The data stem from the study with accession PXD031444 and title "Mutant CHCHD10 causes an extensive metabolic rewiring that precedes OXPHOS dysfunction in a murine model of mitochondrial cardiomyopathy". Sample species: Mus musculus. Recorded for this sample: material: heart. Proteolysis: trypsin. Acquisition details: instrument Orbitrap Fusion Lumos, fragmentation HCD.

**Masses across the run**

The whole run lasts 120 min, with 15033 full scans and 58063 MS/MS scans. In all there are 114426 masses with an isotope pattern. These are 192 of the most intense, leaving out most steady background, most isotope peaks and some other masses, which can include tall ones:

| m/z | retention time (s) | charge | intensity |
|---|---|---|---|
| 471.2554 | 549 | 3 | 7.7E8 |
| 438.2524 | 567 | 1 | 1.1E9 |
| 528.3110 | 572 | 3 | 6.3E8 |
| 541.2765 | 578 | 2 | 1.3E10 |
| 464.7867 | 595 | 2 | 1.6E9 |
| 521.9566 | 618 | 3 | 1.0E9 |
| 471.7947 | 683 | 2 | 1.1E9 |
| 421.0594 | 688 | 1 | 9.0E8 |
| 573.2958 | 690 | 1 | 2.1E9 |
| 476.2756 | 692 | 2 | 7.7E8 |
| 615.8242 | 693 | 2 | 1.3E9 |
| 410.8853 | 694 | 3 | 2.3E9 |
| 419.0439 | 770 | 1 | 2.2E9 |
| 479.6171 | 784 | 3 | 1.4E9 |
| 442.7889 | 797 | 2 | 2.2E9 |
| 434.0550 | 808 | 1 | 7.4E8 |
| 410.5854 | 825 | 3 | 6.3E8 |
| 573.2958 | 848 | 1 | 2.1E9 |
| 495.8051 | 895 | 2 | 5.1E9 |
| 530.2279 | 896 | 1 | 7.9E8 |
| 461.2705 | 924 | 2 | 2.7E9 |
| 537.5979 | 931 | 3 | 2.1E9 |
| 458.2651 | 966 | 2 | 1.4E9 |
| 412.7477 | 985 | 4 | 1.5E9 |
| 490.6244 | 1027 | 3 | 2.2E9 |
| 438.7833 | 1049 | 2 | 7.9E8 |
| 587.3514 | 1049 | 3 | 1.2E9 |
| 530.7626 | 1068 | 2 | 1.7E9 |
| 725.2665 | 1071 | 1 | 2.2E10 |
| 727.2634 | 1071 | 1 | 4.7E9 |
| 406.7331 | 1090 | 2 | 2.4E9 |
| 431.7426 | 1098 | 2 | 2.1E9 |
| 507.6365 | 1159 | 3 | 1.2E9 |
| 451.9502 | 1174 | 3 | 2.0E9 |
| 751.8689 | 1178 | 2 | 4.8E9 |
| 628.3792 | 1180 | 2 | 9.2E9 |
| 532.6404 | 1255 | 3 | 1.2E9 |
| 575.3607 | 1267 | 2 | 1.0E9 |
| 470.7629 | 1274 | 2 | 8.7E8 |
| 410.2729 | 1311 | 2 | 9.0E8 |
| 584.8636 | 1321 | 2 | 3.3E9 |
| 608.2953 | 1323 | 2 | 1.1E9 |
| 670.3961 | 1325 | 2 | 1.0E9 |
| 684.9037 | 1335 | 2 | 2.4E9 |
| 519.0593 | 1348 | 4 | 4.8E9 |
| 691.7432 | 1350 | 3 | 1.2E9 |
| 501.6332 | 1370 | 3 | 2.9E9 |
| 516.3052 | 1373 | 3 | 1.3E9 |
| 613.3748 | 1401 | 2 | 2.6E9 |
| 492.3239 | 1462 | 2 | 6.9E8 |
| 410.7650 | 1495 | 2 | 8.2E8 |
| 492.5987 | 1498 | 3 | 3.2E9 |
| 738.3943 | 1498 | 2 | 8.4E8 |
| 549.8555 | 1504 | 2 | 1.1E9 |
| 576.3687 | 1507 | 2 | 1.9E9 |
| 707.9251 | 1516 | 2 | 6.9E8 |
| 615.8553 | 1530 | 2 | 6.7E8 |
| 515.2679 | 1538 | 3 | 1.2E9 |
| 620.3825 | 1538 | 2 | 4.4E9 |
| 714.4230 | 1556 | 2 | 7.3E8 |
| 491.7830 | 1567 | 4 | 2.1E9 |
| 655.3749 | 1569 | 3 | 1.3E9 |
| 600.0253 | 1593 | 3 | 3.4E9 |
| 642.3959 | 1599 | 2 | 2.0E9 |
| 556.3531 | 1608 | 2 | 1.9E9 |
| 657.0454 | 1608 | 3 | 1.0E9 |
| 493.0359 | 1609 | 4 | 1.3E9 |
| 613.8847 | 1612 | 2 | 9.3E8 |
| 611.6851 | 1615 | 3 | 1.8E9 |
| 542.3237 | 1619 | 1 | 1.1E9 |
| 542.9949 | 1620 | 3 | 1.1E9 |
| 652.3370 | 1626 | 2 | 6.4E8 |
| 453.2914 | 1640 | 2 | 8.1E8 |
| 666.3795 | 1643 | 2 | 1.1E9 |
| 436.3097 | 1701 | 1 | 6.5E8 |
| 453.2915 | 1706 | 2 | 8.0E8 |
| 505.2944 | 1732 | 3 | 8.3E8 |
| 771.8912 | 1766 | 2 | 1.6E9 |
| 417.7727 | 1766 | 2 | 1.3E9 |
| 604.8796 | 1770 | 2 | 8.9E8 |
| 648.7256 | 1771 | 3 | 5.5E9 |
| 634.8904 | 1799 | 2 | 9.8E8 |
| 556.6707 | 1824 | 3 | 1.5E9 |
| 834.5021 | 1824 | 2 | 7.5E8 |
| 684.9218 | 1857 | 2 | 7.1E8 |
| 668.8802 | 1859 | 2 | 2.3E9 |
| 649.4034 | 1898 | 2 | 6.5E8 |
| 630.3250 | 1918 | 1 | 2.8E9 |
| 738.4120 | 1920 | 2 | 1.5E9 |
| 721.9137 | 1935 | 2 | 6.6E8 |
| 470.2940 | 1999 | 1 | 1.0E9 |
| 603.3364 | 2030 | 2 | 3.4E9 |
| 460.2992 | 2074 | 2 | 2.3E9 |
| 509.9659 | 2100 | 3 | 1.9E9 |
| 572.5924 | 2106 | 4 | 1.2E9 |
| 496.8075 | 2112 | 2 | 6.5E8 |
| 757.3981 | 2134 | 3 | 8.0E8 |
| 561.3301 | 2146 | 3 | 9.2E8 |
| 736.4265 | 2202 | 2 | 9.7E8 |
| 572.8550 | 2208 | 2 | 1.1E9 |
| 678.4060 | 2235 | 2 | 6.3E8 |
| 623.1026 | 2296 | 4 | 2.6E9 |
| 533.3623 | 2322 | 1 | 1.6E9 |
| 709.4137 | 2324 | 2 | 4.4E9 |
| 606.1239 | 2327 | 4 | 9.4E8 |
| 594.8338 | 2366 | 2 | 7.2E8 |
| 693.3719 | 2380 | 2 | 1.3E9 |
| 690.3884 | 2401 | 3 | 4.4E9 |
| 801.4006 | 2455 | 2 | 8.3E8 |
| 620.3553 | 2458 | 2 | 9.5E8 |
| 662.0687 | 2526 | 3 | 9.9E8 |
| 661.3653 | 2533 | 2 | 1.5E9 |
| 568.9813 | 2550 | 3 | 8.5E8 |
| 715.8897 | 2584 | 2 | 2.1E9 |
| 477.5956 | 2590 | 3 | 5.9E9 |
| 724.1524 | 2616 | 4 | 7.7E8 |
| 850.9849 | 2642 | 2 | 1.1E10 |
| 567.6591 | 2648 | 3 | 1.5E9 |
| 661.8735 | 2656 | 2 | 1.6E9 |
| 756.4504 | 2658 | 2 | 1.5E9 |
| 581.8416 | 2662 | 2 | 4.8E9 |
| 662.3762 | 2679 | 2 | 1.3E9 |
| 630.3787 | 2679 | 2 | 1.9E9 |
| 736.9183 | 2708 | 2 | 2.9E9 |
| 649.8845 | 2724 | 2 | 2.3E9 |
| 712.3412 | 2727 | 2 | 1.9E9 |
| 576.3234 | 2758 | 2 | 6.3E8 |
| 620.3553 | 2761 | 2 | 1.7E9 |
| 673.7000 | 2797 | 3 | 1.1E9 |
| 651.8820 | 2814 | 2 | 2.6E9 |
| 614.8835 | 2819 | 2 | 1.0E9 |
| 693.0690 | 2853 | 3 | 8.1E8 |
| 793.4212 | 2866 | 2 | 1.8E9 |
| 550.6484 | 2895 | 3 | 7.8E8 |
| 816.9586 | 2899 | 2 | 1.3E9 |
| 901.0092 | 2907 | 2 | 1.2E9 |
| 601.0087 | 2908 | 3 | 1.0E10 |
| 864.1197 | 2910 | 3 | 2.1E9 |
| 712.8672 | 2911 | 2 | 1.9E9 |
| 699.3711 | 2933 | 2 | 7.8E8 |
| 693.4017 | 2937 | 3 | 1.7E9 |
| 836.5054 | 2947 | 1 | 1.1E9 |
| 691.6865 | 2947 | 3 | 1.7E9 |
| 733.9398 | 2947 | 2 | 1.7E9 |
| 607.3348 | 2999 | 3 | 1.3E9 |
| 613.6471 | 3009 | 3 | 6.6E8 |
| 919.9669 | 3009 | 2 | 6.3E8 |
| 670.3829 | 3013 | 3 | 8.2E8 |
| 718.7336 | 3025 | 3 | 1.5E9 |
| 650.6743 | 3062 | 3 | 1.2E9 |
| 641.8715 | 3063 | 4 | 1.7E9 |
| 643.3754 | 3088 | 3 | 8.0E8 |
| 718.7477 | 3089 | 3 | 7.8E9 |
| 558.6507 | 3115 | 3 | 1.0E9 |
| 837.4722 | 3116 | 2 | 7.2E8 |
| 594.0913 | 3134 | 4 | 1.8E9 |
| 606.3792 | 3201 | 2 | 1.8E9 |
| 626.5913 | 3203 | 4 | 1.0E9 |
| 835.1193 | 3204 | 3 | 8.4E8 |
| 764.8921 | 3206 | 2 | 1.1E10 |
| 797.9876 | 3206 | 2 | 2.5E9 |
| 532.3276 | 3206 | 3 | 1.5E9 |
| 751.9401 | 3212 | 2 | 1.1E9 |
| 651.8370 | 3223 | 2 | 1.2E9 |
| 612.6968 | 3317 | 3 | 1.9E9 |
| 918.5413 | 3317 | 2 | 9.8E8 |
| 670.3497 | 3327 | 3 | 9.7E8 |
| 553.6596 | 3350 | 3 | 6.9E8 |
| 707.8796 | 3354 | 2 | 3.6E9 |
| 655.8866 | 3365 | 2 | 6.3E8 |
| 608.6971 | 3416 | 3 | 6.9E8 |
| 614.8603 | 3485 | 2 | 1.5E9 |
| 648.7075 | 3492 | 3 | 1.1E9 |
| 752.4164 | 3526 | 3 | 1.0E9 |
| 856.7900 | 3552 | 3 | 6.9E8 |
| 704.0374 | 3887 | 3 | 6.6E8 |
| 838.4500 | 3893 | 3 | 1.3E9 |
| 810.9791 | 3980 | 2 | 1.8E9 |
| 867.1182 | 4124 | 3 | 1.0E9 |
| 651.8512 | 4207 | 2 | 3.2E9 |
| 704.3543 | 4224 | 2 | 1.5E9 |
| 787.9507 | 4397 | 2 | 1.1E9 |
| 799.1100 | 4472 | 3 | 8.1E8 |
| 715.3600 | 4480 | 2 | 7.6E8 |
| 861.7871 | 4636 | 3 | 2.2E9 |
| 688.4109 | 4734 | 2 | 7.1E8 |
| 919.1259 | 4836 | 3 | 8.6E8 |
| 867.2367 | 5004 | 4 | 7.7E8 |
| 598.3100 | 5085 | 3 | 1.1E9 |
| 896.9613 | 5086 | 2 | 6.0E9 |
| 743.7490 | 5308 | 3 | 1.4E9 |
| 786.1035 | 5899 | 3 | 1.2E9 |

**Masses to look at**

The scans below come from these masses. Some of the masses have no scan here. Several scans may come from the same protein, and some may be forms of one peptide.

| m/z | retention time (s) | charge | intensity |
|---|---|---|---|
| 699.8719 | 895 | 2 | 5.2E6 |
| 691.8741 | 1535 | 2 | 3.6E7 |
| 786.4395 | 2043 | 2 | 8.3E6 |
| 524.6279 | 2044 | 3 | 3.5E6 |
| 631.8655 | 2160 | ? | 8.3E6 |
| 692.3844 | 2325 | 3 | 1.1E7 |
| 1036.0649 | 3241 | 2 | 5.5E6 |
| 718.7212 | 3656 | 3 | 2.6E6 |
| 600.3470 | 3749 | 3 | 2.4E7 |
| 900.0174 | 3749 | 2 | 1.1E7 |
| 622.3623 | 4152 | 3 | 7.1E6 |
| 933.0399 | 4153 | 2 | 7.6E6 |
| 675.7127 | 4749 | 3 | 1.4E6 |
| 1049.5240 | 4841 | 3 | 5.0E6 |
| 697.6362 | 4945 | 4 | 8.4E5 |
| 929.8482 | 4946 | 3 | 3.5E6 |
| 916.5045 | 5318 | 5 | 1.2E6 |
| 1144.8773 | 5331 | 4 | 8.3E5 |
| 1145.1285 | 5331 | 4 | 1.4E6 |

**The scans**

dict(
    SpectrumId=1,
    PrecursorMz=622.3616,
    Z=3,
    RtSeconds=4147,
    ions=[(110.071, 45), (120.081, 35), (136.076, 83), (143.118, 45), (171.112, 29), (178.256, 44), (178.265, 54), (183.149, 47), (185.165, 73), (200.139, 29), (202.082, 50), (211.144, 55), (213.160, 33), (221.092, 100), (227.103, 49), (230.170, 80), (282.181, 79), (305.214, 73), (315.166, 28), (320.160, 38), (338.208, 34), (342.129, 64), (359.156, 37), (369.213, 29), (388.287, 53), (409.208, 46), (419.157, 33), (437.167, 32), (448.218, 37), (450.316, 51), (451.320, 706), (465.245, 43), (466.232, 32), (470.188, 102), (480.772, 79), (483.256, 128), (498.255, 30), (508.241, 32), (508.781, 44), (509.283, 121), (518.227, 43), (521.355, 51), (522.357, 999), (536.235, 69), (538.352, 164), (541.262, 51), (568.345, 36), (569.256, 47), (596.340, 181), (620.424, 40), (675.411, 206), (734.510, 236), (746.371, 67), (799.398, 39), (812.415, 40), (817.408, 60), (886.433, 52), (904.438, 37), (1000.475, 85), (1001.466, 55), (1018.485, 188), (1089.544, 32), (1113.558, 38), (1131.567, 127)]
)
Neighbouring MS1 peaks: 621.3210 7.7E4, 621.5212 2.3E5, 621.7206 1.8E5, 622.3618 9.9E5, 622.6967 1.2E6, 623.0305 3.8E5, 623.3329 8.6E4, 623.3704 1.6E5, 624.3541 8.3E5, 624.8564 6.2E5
Leading candidate: YGVSEPLASNIIVAK[TMTpro] 99%
Peak assignments: Y immonium at 136.08, VA-CO internal at 143.12, VA internal at 171.11, PL-CO internal at 183.15, IV-CO internal at 185.17, SN internal at 202.08, PL internal at 211.14, IV internal at 213.16, b2 at 221.09, EP internal at 227.10, PLA internal at 282.18, intact tag at 305.21, SNI internal at 315.17, b3 at 320.16, PLAS internal at 369.21, y1 at 451.32, PLASN internal at 483.26, a5 at 508.24, b5-H2O at 518.23, y2 at 522.36, b5 at 536.24, PLASNI internal at 596.34, y4 at 734.51, b7 at 746.37, b8-H2O at 799.40, b8 at 817.41, b9-H2O at 886.43, b9 at 904.44, b10-H2O at 1000.48, b10-NH3 at 1001.47, b10 at 1018.49, b11-H2O at 1113.56, b11 at 1131.57

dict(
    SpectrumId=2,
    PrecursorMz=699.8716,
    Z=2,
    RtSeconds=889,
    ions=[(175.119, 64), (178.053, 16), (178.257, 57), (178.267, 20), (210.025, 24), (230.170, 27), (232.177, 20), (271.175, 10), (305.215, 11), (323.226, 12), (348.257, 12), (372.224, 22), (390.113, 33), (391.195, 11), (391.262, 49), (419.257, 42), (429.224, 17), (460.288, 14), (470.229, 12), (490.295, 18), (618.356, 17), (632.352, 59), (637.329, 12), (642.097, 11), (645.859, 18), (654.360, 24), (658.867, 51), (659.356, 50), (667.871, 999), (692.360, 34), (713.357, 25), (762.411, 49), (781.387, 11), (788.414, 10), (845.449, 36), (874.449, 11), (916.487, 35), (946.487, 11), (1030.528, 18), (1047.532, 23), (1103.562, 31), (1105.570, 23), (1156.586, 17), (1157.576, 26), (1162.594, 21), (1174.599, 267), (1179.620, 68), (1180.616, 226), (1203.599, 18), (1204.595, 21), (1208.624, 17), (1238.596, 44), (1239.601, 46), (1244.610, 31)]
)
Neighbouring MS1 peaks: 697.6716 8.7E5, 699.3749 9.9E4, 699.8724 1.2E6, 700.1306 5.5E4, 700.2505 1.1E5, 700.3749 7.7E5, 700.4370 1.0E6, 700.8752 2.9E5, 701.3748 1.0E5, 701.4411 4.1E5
Leading candidate: [TMTpro]-NAM[Oxidation]GSASATIR 90%
Peak assignments: y1 at 175.12, y2-NH3 at 271.18, intact tag at 305.22, y3-NH3 at 372.22, a1 at 391.26, b1 at 419.26, y4 at 460.29, b2 at 490.30, y6 at 618.36, b3 at 637.33, precursor-CH4SO++ at 667.87, y8 at 762.41, b5 at 781.39, y9-CH4SO at 845.45, y10-CH4SO at 916.49, b8-CH4SO at 946.49, b9-CH4SO at 1047.53

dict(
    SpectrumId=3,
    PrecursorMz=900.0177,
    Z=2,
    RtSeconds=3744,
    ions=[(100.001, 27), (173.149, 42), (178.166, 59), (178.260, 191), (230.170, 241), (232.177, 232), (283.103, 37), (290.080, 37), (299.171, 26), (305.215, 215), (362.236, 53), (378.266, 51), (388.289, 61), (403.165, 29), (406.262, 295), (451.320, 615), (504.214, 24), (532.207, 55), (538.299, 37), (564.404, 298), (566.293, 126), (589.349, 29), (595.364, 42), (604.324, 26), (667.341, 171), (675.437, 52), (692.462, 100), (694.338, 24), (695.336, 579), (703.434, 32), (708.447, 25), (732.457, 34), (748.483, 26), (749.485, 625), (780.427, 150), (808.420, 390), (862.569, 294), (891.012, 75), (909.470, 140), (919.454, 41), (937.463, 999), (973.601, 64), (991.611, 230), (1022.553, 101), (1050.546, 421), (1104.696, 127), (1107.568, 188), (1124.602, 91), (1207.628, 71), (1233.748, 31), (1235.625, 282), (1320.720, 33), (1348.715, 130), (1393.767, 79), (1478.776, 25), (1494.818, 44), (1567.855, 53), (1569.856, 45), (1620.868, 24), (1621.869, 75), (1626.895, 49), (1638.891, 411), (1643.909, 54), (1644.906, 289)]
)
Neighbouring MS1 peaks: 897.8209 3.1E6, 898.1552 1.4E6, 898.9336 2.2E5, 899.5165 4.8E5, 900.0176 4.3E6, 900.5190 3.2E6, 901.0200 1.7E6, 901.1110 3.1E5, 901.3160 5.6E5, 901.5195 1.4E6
Leading candidate: [TMTpro]-TC[Carbamidomethyl]EIEIGQLK[TMTpro] 99%
Peak assignments: C[Carbamidomethyl]E internal at 290.08, IGQ internal at 299.17, intact tag at 305.22, a1 at 378.27, C[Carbamidomethyl]EI internal at 403.17, b1 at 406.26, y1 at 451.32, C[Carbamidomethyl]EIE internal at 532.21, a2 at 538.30, y2 at 564.40, b2 at 566.29, a3 at 667.34, y3-NH3 at 675.44, y3 at 692.46, b3 at 695.34, y4-NH3 at 732.46, y4 at 749.49, a4 at 780.43, b4 at 808.42, y5 at 862.57, precursor-H2O++ at 891.01, a5 at 909.47, b5-H2O at 919.45, b5 at 937.46, y6-H2O at 973.60, y6 at 991.61, a6 at 1022.55, b6 at 1050.55, y7 at 1104.70, b7 at 1107.57, a8 at 1207.63, y8 at 1233.75, b8 at 1235.63, a9 at 1320.72, b9 at 1348.72, y9 at 1393.77

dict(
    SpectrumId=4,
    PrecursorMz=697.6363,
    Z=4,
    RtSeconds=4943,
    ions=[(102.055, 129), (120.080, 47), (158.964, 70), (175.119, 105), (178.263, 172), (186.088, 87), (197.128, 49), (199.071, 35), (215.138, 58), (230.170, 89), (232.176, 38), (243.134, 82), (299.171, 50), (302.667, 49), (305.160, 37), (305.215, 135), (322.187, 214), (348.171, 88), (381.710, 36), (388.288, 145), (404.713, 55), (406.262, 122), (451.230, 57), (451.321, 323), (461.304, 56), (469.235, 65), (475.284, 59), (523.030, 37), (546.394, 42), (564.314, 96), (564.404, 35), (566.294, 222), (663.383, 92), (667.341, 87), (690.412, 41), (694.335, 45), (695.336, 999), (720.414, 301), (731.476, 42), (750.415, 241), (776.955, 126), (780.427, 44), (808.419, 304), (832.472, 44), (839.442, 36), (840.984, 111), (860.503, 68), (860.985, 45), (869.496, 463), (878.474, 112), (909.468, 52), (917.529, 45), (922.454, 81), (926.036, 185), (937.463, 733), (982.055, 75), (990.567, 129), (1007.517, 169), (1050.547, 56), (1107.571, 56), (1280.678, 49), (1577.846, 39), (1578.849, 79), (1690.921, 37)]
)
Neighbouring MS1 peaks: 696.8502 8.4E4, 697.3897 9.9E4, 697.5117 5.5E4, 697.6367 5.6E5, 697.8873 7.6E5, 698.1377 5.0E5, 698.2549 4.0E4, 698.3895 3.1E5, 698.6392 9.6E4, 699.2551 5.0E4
Compared with scan 3, the neutral mass is about 988.50 Da heavier. The peaks in common include that scan's b1, b2, b3, b4, b5, b6 and b7.
Leading candidate: [TMTpro]-TC[Carbamidomethyl]EIEIGQLK[TMTpro]EQSVLEFR 99%
Peak assignments: E immonium at 102.06, F immonium at 120.08, y1 at 175.12, GQ internal at 186.09, EI-CO internal at 215.14, EI internal at 243.13, IGQ internal at 299.17, y2-NH3 at 305.16, intact tag at 305.22, y2 at 322.19, b1 at 406.26, y3 at 451.23, LK[TMTpro] internal at 546.39, y4 at 564.31, b2 at 566.29, y5 at 663.38, a3 at 667.34, K[TMTpro]EQ internal at 690.41, b3 at 695.34, y9++ at 720.41, GQLK[TMTpro] internal at 731.48, y6 at 750.42, y10++ at 776.96, a4 at 780.43, b4 at 808.42, y11-NH3++ at 832.47, y11++ at 840.98, y12-NH3++ at 860.99, y12++ at 869.50, y7 at 878.47, a5 at 909.47, y13-NH3++ at 917.53, y13++ at 926.04, b5 at 937.46, y14++ at 990.57, y8 at 1007.52, b6 at 1050.55, b7 at 1107.57

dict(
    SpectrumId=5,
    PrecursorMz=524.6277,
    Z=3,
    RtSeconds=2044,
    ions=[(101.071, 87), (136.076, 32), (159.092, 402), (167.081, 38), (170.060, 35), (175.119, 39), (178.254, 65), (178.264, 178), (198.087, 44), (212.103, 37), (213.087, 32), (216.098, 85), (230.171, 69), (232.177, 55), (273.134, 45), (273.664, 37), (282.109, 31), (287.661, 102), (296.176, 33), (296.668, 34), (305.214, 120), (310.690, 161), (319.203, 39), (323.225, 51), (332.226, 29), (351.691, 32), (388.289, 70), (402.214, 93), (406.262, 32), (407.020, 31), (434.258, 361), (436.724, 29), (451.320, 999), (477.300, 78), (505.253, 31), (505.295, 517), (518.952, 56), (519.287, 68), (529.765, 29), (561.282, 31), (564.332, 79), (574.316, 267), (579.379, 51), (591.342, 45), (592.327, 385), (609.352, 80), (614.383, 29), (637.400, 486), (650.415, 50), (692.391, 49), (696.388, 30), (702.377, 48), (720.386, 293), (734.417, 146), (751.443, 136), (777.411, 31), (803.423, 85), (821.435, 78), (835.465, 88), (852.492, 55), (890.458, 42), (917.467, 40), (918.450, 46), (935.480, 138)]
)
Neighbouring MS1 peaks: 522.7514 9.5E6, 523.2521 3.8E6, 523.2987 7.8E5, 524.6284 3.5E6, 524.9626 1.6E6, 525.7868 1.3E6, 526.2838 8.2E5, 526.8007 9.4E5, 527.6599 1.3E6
Leading candidate: [TMTpro]-EASQTNWK[TMTpro] 99%
Peak assignments: Q immonium at 101.07, W immonium at 159.09, SQ-H2O internal at 198.09, SQ internal at 216.10, intact tag at 305.21, y2-NH3++ at 310.69, y2++ at 319.20, a1 at 406.26, b1 at 434.26, y1 at 451.32, a2 at 477.30, b2 at 505.30, precursor-NH3+++ at 518.95, precursor-NH3+++ 13C at 519.29, a3 at 564.33, b3-H2O at 574.32, b3 at 592.33, y2 at 637.40, a4 at 692.39, b4-H2O at 702.38, b4 at 720.39, y3-NH3 at 734.42, y3 at 751.44, b5-H2O at 803.42, b5 at 821.44, y4-NH3 at 835.47, y4 at 852.49, b6-H2O at 917.47, b6-NH3 at 918.45, b6 at 935.48

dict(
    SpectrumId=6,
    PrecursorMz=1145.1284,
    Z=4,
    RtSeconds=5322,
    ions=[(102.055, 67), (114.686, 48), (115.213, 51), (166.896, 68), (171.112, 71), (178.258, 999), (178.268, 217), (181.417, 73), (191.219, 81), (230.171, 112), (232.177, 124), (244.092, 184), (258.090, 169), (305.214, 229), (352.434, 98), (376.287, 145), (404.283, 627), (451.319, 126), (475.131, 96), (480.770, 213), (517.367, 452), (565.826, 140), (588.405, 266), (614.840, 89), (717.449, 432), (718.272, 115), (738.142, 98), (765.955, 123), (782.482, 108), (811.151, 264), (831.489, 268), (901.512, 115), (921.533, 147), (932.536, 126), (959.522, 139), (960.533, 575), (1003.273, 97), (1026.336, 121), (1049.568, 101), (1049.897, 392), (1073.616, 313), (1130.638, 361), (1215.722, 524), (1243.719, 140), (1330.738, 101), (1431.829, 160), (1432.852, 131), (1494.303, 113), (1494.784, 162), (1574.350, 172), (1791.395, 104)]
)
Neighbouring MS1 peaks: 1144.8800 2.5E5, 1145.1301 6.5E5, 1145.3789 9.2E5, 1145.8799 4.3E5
Leading candidate: [TMTpro]-VLAENEIGIGEPC[Carbamidomethyl]ETTEPVK[TMTpro]AAEVPAPIRDLSMK[TMTpro] picked at isotope +1 90%
Peak assignments: E immonium at 102.06, IG internal at 171.11, EN internal at 244.09, PC[Carbamidomethyl] internal at 258.09, intact tag at 305.21, a1 at 376.29, b1 at 404.28, y1 at 451.32, b2 at 517.37, b3 at 588.41, b4 at 717.45, PC[Carbamidomethyl]ETTE internal at 718.27, y11++ at 765.96, y4 at 782.48, b5 at 831.49, y14++ at 901.51, a6 at 932.54, b6 at 960.53, y23+++ at 1049.90, b7 at 1073.62, b8 at 1130.64, y17++ at 1215.72, b9 at 1243.72, y10 at 1431.83, y23++ at 1574.35

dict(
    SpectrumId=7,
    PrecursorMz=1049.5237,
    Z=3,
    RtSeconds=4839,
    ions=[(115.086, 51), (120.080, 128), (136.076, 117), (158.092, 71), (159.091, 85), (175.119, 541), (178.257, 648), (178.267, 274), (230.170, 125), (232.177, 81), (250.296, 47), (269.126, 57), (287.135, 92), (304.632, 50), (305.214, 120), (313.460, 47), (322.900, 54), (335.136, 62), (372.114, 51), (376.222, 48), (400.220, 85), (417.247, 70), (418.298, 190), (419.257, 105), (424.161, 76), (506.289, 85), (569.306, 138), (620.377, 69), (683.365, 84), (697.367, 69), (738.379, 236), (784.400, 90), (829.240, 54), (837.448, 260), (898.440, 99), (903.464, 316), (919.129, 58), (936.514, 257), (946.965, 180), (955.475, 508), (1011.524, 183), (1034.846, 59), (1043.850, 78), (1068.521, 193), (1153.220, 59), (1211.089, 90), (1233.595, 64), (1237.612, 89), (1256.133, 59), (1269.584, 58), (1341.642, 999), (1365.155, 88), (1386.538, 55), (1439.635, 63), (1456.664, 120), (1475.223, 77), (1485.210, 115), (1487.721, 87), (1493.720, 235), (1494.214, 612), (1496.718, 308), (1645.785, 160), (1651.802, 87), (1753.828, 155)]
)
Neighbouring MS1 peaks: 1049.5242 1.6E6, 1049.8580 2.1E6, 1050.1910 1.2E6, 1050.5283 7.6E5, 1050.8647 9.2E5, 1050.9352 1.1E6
Leading candidate: [TMTpro]-NSMTVVWDRPTVDGGSEINGYFLER 99%
Peak assignments: F immonium at 120.08, Y immonium at 136.08, y1-NH3 at 158.09, W immonium at 159.09, y1 at 175.12, y2-NH3 at 287.14, intact tag at 305.21, NGY internal at 335.14, y3-NH3 at 400.22, y3 at 417.25, b1 at 419.26, b2 at 506.29, b9++ at 697.37, b4 at 738.38, y6 at 784.40, b5 at 837.45, y7 at 898.44, b13++ at 903.46, b6 at 936.51, y17-NH3++ at 946.97, y17++ at 955.48, y8 at 1011.52, precursor-NH3+++ at 1043.85, b17++ at 1068.52, b8 at 1237.61, y12 at 1341.64, y13-NH3 at 1439.64, y13 at 1456.66, y16 at 1753.83

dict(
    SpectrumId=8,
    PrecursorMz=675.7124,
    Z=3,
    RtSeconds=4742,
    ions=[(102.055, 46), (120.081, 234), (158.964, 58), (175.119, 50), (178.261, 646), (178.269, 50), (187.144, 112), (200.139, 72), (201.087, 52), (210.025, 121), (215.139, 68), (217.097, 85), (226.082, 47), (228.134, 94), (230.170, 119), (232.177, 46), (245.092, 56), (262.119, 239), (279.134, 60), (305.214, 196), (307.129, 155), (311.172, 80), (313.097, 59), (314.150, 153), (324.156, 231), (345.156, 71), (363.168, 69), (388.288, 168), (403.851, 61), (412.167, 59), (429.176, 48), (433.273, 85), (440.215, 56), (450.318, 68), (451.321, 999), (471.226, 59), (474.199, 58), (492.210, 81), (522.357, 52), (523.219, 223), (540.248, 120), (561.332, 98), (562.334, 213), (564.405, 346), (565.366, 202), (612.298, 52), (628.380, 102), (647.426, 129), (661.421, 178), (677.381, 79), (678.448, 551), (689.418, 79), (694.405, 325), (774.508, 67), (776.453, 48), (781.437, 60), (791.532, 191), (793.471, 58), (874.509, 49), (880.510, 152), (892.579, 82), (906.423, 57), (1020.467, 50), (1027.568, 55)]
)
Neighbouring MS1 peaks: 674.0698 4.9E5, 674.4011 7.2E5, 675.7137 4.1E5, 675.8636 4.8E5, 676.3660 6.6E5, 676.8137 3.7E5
Leading candidate: FNTEITAENLTINLK[TMTpro] 99%
Peak assignments: E immonium at 102.06, F immonium at 120.08, b2-NH3 at 245.09, b2 at 262.12, intact tag at 305.21, b3-H2O at 345.16, b3 at 363.17, y1 at 451.32, b4-H2O at 474.20, b4 at 492.21, y2 at 564.41, y3-NH3 at 661.42, y3 at 678.45, y4-NH3 at 774.51, y4 at 791.53, y5 at 892.58, b8 at 906.42, b9 at 1020.47

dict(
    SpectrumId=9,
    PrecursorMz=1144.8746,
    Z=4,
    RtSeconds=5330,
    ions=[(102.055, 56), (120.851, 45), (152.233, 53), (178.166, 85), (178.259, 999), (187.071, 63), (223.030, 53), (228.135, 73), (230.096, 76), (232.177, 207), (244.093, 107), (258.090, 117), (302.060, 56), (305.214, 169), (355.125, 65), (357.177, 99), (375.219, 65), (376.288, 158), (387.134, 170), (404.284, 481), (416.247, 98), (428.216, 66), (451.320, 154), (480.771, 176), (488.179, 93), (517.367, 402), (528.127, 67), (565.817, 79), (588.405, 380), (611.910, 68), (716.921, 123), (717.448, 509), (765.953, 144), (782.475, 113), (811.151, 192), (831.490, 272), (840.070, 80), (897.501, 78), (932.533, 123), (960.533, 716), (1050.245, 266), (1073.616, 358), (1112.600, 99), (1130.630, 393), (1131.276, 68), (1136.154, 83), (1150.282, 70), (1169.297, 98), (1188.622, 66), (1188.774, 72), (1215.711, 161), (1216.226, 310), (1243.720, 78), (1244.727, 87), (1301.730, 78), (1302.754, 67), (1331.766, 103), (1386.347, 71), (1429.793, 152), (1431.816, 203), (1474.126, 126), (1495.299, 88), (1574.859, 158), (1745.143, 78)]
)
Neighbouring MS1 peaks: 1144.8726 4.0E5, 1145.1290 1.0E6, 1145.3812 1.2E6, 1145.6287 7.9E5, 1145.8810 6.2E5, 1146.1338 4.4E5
Leading candidate: [TMTpro]-VLAENEIGIGEPC[Carbamidomethyl]ETTEPVK[TMTpro]AAEVPAPIRDLSMK[TMTpro] 90%
Peak assignments: E immonium at 102.06, GE internal at 187.07, GIG internal at 228.14, PC[Carbamidomethyl]-CO internal at 230.10, EN internal at 244.09, PC[Carbamidomethyl] internal at 258.09, intact tag at 305.21, NEI internal at 357.18, a1 at 376.29, EPC[Carbamidomethyl] internal at 387.13, b1 at 404.28, LAEN internal at 428.22, y1 at 451.32, PC[Carbamidomethyl]ET internal at 488.18, b2 at 517.37, b3 at 588.41, b4 at 717.45, y11++ at 765.95, y4 at 782.48, b5 at 831.49, y5 at 897.50, a6 at 932.53, b6 at 960.53, b7 at 1073.62, b8 at 1130.63, y17++ at 1215.71, b9 at 1243.72, b9 13C at 1244.73, b11 at 1429.79, y10 at 1431.82

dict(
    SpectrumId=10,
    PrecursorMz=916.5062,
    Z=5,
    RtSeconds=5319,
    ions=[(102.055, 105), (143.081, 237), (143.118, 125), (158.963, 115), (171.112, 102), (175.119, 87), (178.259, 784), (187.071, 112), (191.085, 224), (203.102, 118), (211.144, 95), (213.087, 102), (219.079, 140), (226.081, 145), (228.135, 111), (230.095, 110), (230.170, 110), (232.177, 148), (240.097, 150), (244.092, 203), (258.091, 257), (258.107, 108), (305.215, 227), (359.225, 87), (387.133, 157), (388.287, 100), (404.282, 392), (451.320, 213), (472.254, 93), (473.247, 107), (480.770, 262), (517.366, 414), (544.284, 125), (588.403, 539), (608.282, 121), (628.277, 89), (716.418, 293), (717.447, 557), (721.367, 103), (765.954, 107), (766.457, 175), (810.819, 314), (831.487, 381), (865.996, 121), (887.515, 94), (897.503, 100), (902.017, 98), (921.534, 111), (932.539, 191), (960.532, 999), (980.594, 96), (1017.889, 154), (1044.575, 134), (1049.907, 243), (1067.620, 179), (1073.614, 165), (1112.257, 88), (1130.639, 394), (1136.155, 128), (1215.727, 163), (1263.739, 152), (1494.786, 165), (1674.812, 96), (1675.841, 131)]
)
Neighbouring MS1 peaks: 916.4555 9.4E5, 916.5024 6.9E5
Leading candidate: [TMTpro]-VLAENEIGIGEPC[Carbamidomethyl]ETTEPVK[TMTpro]AAEVPAPIRDLSMK[TMTpro] picked at isotope +2 99%
Peak assignments: E immonium at 102.06, AA internal at 143.08, IG-CO internal at 143.12, IG internal at 171.11, GE internal at 187.07, SM-CO internal at 191.09, TT internal at 203.10, PI internal at 211.14, SM internal at 219.08, EN-H2O internal at 226.08, GIG internal at 228.14, PC[Carbamidomethyl]-CO internal at 230.10, EN internal at 244.09, PC[Carbamidomethyl] internal at 258.09, intact tag at 305.22, EPC[Carbamidomethyl] internal at 387.13, b1 at 404.28, y1 at 451.32, RDLS internal at 472.25, b2 at 517.37, b3 at 588.40, y10++ at 716.42, b4 at 717.45, y11++ at 765.95, y11++ 13C at 766.46, y17+++ at 810.82, b5 at 831.49, y13++ at 866.00, y19+++ at 887.52, y5 at 897.50, a6 at 932.54, b6 at 960.53, y23+++ at 1049.91, b7 at 1073.61, b8 at 1130.64, y17++ at 1215.73, y8 at 1263.74

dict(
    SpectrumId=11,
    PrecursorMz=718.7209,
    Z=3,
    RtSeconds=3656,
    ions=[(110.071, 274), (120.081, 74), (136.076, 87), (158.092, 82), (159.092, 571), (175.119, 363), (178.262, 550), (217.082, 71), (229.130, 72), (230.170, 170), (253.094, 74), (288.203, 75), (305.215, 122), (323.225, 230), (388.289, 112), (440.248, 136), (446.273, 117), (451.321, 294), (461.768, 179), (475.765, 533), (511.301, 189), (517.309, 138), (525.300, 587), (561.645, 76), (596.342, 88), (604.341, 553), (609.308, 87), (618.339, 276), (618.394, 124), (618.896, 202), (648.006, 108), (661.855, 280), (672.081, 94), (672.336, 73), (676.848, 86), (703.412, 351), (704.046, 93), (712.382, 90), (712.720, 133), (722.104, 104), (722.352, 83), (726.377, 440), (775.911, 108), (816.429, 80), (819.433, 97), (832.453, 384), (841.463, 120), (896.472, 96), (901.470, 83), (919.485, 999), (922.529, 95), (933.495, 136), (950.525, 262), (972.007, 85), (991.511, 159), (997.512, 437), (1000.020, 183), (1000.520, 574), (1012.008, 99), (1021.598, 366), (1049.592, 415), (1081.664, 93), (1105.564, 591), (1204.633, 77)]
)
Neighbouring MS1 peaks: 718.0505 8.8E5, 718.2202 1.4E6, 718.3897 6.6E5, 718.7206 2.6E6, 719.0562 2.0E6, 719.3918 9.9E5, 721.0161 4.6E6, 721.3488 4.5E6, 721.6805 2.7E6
Leading candidate: [TMTpro]-RETSTAVWSEVSATVAR 99%
Peak assignments: y1-NH3 at 158.09, W immonium at 159.09, y1 at 175.12, SE internal at 217.08, y2-NH3 at 229.13, intact tag at 305.22, b5++ at 440.25, y4 at 446.27, b6++ at 475.77, y5 at 517.31, b7++ at 525.30, y6 at 604.34, b8++ at 618.34, b9++ at 661.86, y7 at 703.41, precursor-H2O+++ at 712.72, b10++ at 726.38, b11++ at 775.91, b12++ at 819.43, y8 at 832.45, b14-H2O++ at 896.47, y9-H2O at 901.47, y9 at 919.49, a6 at 922.53, b6-NH3 at 933.50, b6 at 950.53, a7 at 1021.60, b7 at 1049.59, y10 at 1105.56, y11 at 1204.63

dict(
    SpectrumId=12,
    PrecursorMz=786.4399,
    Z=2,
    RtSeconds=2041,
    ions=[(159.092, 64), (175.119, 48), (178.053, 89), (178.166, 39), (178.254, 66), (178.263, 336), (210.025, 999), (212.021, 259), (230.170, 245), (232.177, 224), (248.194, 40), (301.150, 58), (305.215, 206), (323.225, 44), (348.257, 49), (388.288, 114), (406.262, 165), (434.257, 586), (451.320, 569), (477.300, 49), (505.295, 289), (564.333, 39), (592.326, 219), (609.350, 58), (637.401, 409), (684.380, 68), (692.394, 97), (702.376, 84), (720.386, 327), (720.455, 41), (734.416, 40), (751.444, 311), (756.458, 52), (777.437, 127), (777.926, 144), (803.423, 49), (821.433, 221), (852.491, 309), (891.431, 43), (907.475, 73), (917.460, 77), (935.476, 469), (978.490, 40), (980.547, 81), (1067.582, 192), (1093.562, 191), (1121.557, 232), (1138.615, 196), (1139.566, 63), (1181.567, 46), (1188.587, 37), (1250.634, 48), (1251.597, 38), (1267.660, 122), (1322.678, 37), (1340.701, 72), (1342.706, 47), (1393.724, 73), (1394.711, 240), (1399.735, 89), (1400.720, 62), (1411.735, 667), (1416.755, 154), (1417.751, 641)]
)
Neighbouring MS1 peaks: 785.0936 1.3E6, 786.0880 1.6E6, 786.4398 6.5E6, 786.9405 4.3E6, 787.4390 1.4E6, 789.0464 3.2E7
The same neutral mass as scan 5, at another charge and at about the same time. Shared peaks include scan 5's b3, b4, b5, b6, y1, y2, y3 and y4.
Leading candidate: [TMTpro]-EASQTNWK[TMTpro] 99%
Peak assignments: W immonium at 159.09, intact tag at 305.22, a1 at 406.26, b1 at 434.26, y1 at 451.32, a2 at 477.30, b2 at 505.30, a3 at 564.33, b3 at 592.33, y2 at 637.40, a4 at 692.39, b4-H2O at 702.38, b4 at 720.39, y3-NH3 at 734.42, y3 at 751.44, precursor-H2O++ at 777.44, precursor-NH3++ at 777.93, b5-H2O at 803.42, b5 at 821.43, y4 at 852.49, b6-H2O at 917.46, b6 at 935.48, y5 at 980.55, y6 at 1067.58, a7 at 1093.56, b7 at 1121.56, y7 at 1138.62

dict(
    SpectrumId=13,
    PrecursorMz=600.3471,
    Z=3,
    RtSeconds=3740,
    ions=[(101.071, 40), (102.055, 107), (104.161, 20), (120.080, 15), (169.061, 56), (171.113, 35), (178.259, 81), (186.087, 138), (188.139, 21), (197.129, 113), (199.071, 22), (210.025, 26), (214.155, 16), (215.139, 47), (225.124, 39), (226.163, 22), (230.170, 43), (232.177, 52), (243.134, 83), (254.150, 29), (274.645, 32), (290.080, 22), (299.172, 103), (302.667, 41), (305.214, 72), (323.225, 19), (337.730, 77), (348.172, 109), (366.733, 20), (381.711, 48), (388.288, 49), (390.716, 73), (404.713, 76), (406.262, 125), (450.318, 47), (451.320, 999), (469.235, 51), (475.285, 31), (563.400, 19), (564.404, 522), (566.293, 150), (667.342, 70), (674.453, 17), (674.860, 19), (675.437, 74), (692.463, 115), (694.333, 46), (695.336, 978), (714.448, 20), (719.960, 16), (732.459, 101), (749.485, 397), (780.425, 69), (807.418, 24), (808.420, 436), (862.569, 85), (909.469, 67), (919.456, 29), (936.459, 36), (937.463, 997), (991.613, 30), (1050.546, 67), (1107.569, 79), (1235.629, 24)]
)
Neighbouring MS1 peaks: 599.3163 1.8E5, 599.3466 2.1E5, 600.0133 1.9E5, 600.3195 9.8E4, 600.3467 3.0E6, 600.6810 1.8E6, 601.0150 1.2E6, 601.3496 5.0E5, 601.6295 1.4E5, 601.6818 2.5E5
The same neutral mass as scan 3, in a different charge state and at about the same time. Shared peaks include scan 3's b7, b8, y1, y2, y3, y4, y5 and y6.
Leading candidate: [TMTpro]-TC[Carbamidomethyl]EIEIGQLK[TMTpro] 99%
Peak assignments: Q immonium at 101.07, E immonium at 102.06, IG internal at 171.11, GQ internal at 186.09, EI-CO internal at 215.14, EI-H2O internal at 225.12, y1++ at 226.16, EI internal at 243.13, C[Carbamidomethyl]E internal at 290.08, IGQ internal at 299.17, intact tag at 305.21, y4-NH3++ at 366.73, b1 at 406.26, y1 at 451.32, y2 at 564.40, b2 at 566.29, a3 at 667.34, y3-H2O at 674.45, y3-NH3 at 675.44, y3 at 692.46, b3 at 695.34, y4-NH3 at 732.46, y4 at 749.49, a4 at 780.43, b4 at 808.42, y5 at 862.57, a5 at 909.47, b5-H2O at 919.46, b5 at 937.46, y6 at 991.61, b6 at 1050.55, b7 at 1107.57, b8 at 1235.63

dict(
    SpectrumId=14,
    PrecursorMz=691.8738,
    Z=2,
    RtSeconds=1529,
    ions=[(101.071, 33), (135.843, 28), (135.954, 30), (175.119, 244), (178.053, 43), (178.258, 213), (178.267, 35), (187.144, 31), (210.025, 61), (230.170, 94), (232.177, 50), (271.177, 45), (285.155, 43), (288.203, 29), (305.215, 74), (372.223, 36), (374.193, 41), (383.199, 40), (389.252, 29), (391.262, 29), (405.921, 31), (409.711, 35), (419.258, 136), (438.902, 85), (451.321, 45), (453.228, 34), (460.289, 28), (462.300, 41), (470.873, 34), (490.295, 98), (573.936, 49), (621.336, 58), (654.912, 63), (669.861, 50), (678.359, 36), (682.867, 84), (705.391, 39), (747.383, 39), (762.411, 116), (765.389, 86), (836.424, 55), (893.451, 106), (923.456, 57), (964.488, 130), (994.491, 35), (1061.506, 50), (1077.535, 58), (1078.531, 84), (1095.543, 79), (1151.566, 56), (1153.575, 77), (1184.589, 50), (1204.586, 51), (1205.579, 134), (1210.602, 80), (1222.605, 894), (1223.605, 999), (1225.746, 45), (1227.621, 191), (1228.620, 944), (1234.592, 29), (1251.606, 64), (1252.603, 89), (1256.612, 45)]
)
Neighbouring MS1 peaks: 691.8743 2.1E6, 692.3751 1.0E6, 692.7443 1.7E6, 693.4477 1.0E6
Relative to scan 2, this peptide measures about 16.00 Da lighter. Recurring here: that scan's b1, b2, y1, y4 and y8. Moved by the same mass: that scan's b3 to 621.34, b5 to 765.39.
Leading candidate: [TMTpro]-NAMGSASATIR 99%
Peak assignments: y1 at 175.12, y2-NH3 at 271.18, y2 at 288.20, intact tag at 305.22, y3-NH3 at 372.22, y3 at 389.25, a1 at 391.26, b1 at 419.26, y4 at 460.29, a2 at 462.30, b2 at 490.30, b3 at 621.34, b4 at 678.36, precursor-H2O++ at 682.87, y7 at 705.39, b5-H2O at 747.38, y8 at 762.41, b5 at 765.39, b6 at 836.42, y9 at 893.45, b7 at 923.46, y10 at 964.49, b8 at 994.49, b9-H2O at 1077.54, b9 at 1095.54

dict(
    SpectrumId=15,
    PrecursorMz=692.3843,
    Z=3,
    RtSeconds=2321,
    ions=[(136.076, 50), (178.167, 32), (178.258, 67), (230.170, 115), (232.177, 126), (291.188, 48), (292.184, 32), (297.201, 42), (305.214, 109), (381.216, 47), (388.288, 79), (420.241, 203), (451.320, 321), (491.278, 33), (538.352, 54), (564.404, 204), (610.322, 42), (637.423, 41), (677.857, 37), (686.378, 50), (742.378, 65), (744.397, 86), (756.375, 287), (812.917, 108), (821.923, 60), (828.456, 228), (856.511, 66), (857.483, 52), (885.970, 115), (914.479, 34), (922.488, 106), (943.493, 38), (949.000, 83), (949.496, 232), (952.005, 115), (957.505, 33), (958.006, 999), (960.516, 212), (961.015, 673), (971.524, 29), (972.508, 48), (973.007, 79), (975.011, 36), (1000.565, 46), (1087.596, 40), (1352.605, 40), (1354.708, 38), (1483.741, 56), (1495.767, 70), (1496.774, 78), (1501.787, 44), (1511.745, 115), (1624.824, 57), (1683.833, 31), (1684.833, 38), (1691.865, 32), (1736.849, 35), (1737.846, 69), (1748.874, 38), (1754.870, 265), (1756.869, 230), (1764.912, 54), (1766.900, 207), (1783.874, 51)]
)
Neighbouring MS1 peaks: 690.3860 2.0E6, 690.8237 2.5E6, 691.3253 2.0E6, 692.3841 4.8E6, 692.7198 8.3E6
Leading candidate: [TMTpro]-DANRLNSGSYELK[TMTpro] 99%
Peak assignments: Y immonium at 136.08, intact tag at 305.21, b4++ at 381.22, b1 at 420.24, y1 at 451.32, b2 at 491.28, y2 at 564.40, b9++ at 610.32, precursor-H2O+++ at 686.38, b4-NH3 at 744.40, b11++ at 756.38, b12++ at 812.92, y12++ at 828.46, y4 at 856.51, b5-NH3 at 857.48, b6-NH3 at 971.52, y6 at 1000.57, y7 at 1087.60, a11 at 1483.74, b11 at 1511.75, b12 at 1624.82

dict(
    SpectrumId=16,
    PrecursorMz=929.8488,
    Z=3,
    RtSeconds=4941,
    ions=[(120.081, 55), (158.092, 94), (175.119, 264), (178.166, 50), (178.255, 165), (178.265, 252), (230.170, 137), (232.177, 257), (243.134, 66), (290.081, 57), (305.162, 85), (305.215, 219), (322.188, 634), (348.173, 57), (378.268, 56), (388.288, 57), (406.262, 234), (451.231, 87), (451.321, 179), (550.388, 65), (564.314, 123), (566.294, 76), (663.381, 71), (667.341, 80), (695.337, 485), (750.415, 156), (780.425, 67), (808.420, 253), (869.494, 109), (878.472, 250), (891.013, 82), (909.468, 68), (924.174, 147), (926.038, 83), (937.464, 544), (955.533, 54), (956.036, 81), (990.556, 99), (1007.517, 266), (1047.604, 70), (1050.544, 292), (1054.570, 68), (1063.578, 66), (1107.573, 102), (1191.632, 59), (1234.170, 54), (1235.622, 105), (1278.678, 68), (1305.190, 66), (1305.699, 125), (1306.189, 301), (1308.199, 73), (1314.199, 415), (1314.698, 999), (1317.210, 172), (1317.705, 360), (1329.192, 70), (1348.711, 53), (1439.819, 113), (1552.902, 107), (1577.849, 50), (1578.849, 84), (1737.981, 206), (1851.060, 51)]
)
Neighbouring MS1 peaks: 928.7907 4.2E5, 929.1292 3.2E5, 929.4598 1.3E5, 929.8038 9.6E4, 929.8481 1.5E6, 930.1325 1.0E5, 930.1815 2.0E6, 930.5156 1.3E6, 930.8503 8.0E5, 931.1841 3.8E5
The same neutral mass as scan 4, in a different charge state and at about the same time. Recurring here: that scan's y4, y5, y6, y7, y8, y12++, y13++ and y14++.
Leading candidate: [TMTpro]-TC[Carbamidomethyl]EIEIGQLK[TMTpro]EQSVLEFR 99%
Peak assignments: F immonium at 120.08, y1-NH3 at 158.09, y1 at 175.12, EI internal at 243.13, C[Carbamidomethyl]E internal at 290.08, y2-NH3 at 305.16, intact tag at 305.22, y2 at 322.19, a1 at 378.27, b1 at 406.26, y3 at 451.23, y4 at 564.31, b2 at 566.29, y5 at 663.38, a3 at 667.34, b3 at 695.34, y6 at 750.42, a4 at 780.43, b4 at 808.42, y12++ at 869.49, y7 at 878.47, b10++ at 891.01, a5 at 909.47, precursor-NH3+++ at 924.17, y13++ at 926.04, b5 at 937.46, b11++ at 955.53, b11++ 13C at 956.04, y14++ at 990.56, y8 at 1007.52, b6 at 1050.54, b13-NH3++ at 1054.57, b7 at 1107.57, y17++ at 1191.63, b8 at 1235.62, b9 at 1348.71, y9 at 1439.82, y10 at 1552.90, y12 at 1737.98, y13 at 1851.06

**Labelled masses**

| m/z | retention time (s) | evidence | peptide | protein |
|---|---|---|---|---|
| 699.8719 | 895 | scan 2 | [TMTpro]-NAM[Oxidation]GSASATIR | Ttn |
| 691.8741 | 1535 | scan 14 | [TMTpro]-NAMGSASATIR | Ttn |
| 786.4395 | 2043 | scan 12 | [TMTpro]-EASQTNWK[TMTpro] | Ttn |
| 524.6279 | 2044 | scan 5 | [TMTpro]-EASQTNWK[TMTpro] | Ttn |
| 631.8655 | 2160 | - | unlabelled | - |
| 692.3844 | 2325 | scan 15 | [TMTpro]-DANRLNSGSYELK[TMTpro] | Ttn |
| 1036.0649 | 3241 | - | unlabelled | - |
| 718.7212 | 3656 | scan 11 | [TMTpro]-RETSTAVWSEVSATVAR | Ttn |
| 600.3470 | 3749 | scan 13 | [TMTpro]-TC[Carbamidomethyl]EIEIGQLK[TMTpro] | Ttn |
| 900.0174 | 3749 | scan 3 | [TMTpro]-TC[Carbamidomethyl]EIEIGQLK[TMTpro] | Ttn |
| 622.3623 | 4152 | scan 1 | YGVSEPLASNIIVAK[TMTpro] | Ttn |
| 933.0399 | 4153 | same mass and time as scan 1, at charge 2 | YGVSEPLASNIIVAK[TMTpro] | Ttn |
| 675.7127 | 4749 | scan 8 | FNTEITAENLTINLK[TMTpro] | Ttn |
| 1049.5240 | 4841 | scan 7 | [TMTpro]-NSMTVVWDRPTVDGGSEINGYFLER | Ttn |
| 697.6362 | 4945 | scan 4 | [TMTpro]-TC[Carbamidomethyl]EIEIGQLK[TMTpro]EQSVLEFR | Ttn |
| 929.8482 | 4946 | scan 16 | [TMTpro]-TC[Carbamidomethyl]EIEIGQLK[TMTpro]EQSVLEFR | Ttn |
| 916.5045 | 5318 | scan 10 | [TMTpro]-VLAENEIGIGEPC[Carbamidomethyl]ETTEPVK[TMTpro]AAEVPAPIRDLSMK[TMTpro] picked at isotope +2 | Ttn |
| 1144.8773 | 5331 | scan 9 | [TMTpro]-VLAENEIGIGEPC[Carbamidomethyl]ETTEPVK[TMTpro]AAEVPAPIRDLSMK[TMTpro] | Ttn |
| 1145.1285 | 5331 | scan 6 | [TMTpro]-VLAENEIGIGEPC[Carbamidomethyl]ETTEPVK[TMTpro]AAEVPAPIRDLSMK[TMTpro] picked at isotope +1 | Ttn |

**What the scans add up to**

- Scans 1, 2, 3, 4, 5, 6, 7, 8, 9, 10, 11, 12, 13, 14, 15 and 16: 10 peptides of Titin (Ttn, A2ASS6). These scans cover residues 28312-28326, 28399-28415, 28723-28735, 28738-28748, 28869-28893, 29228-29261, 29306-29323, 29487-29494 and 29526-29540 of its 35213 residues.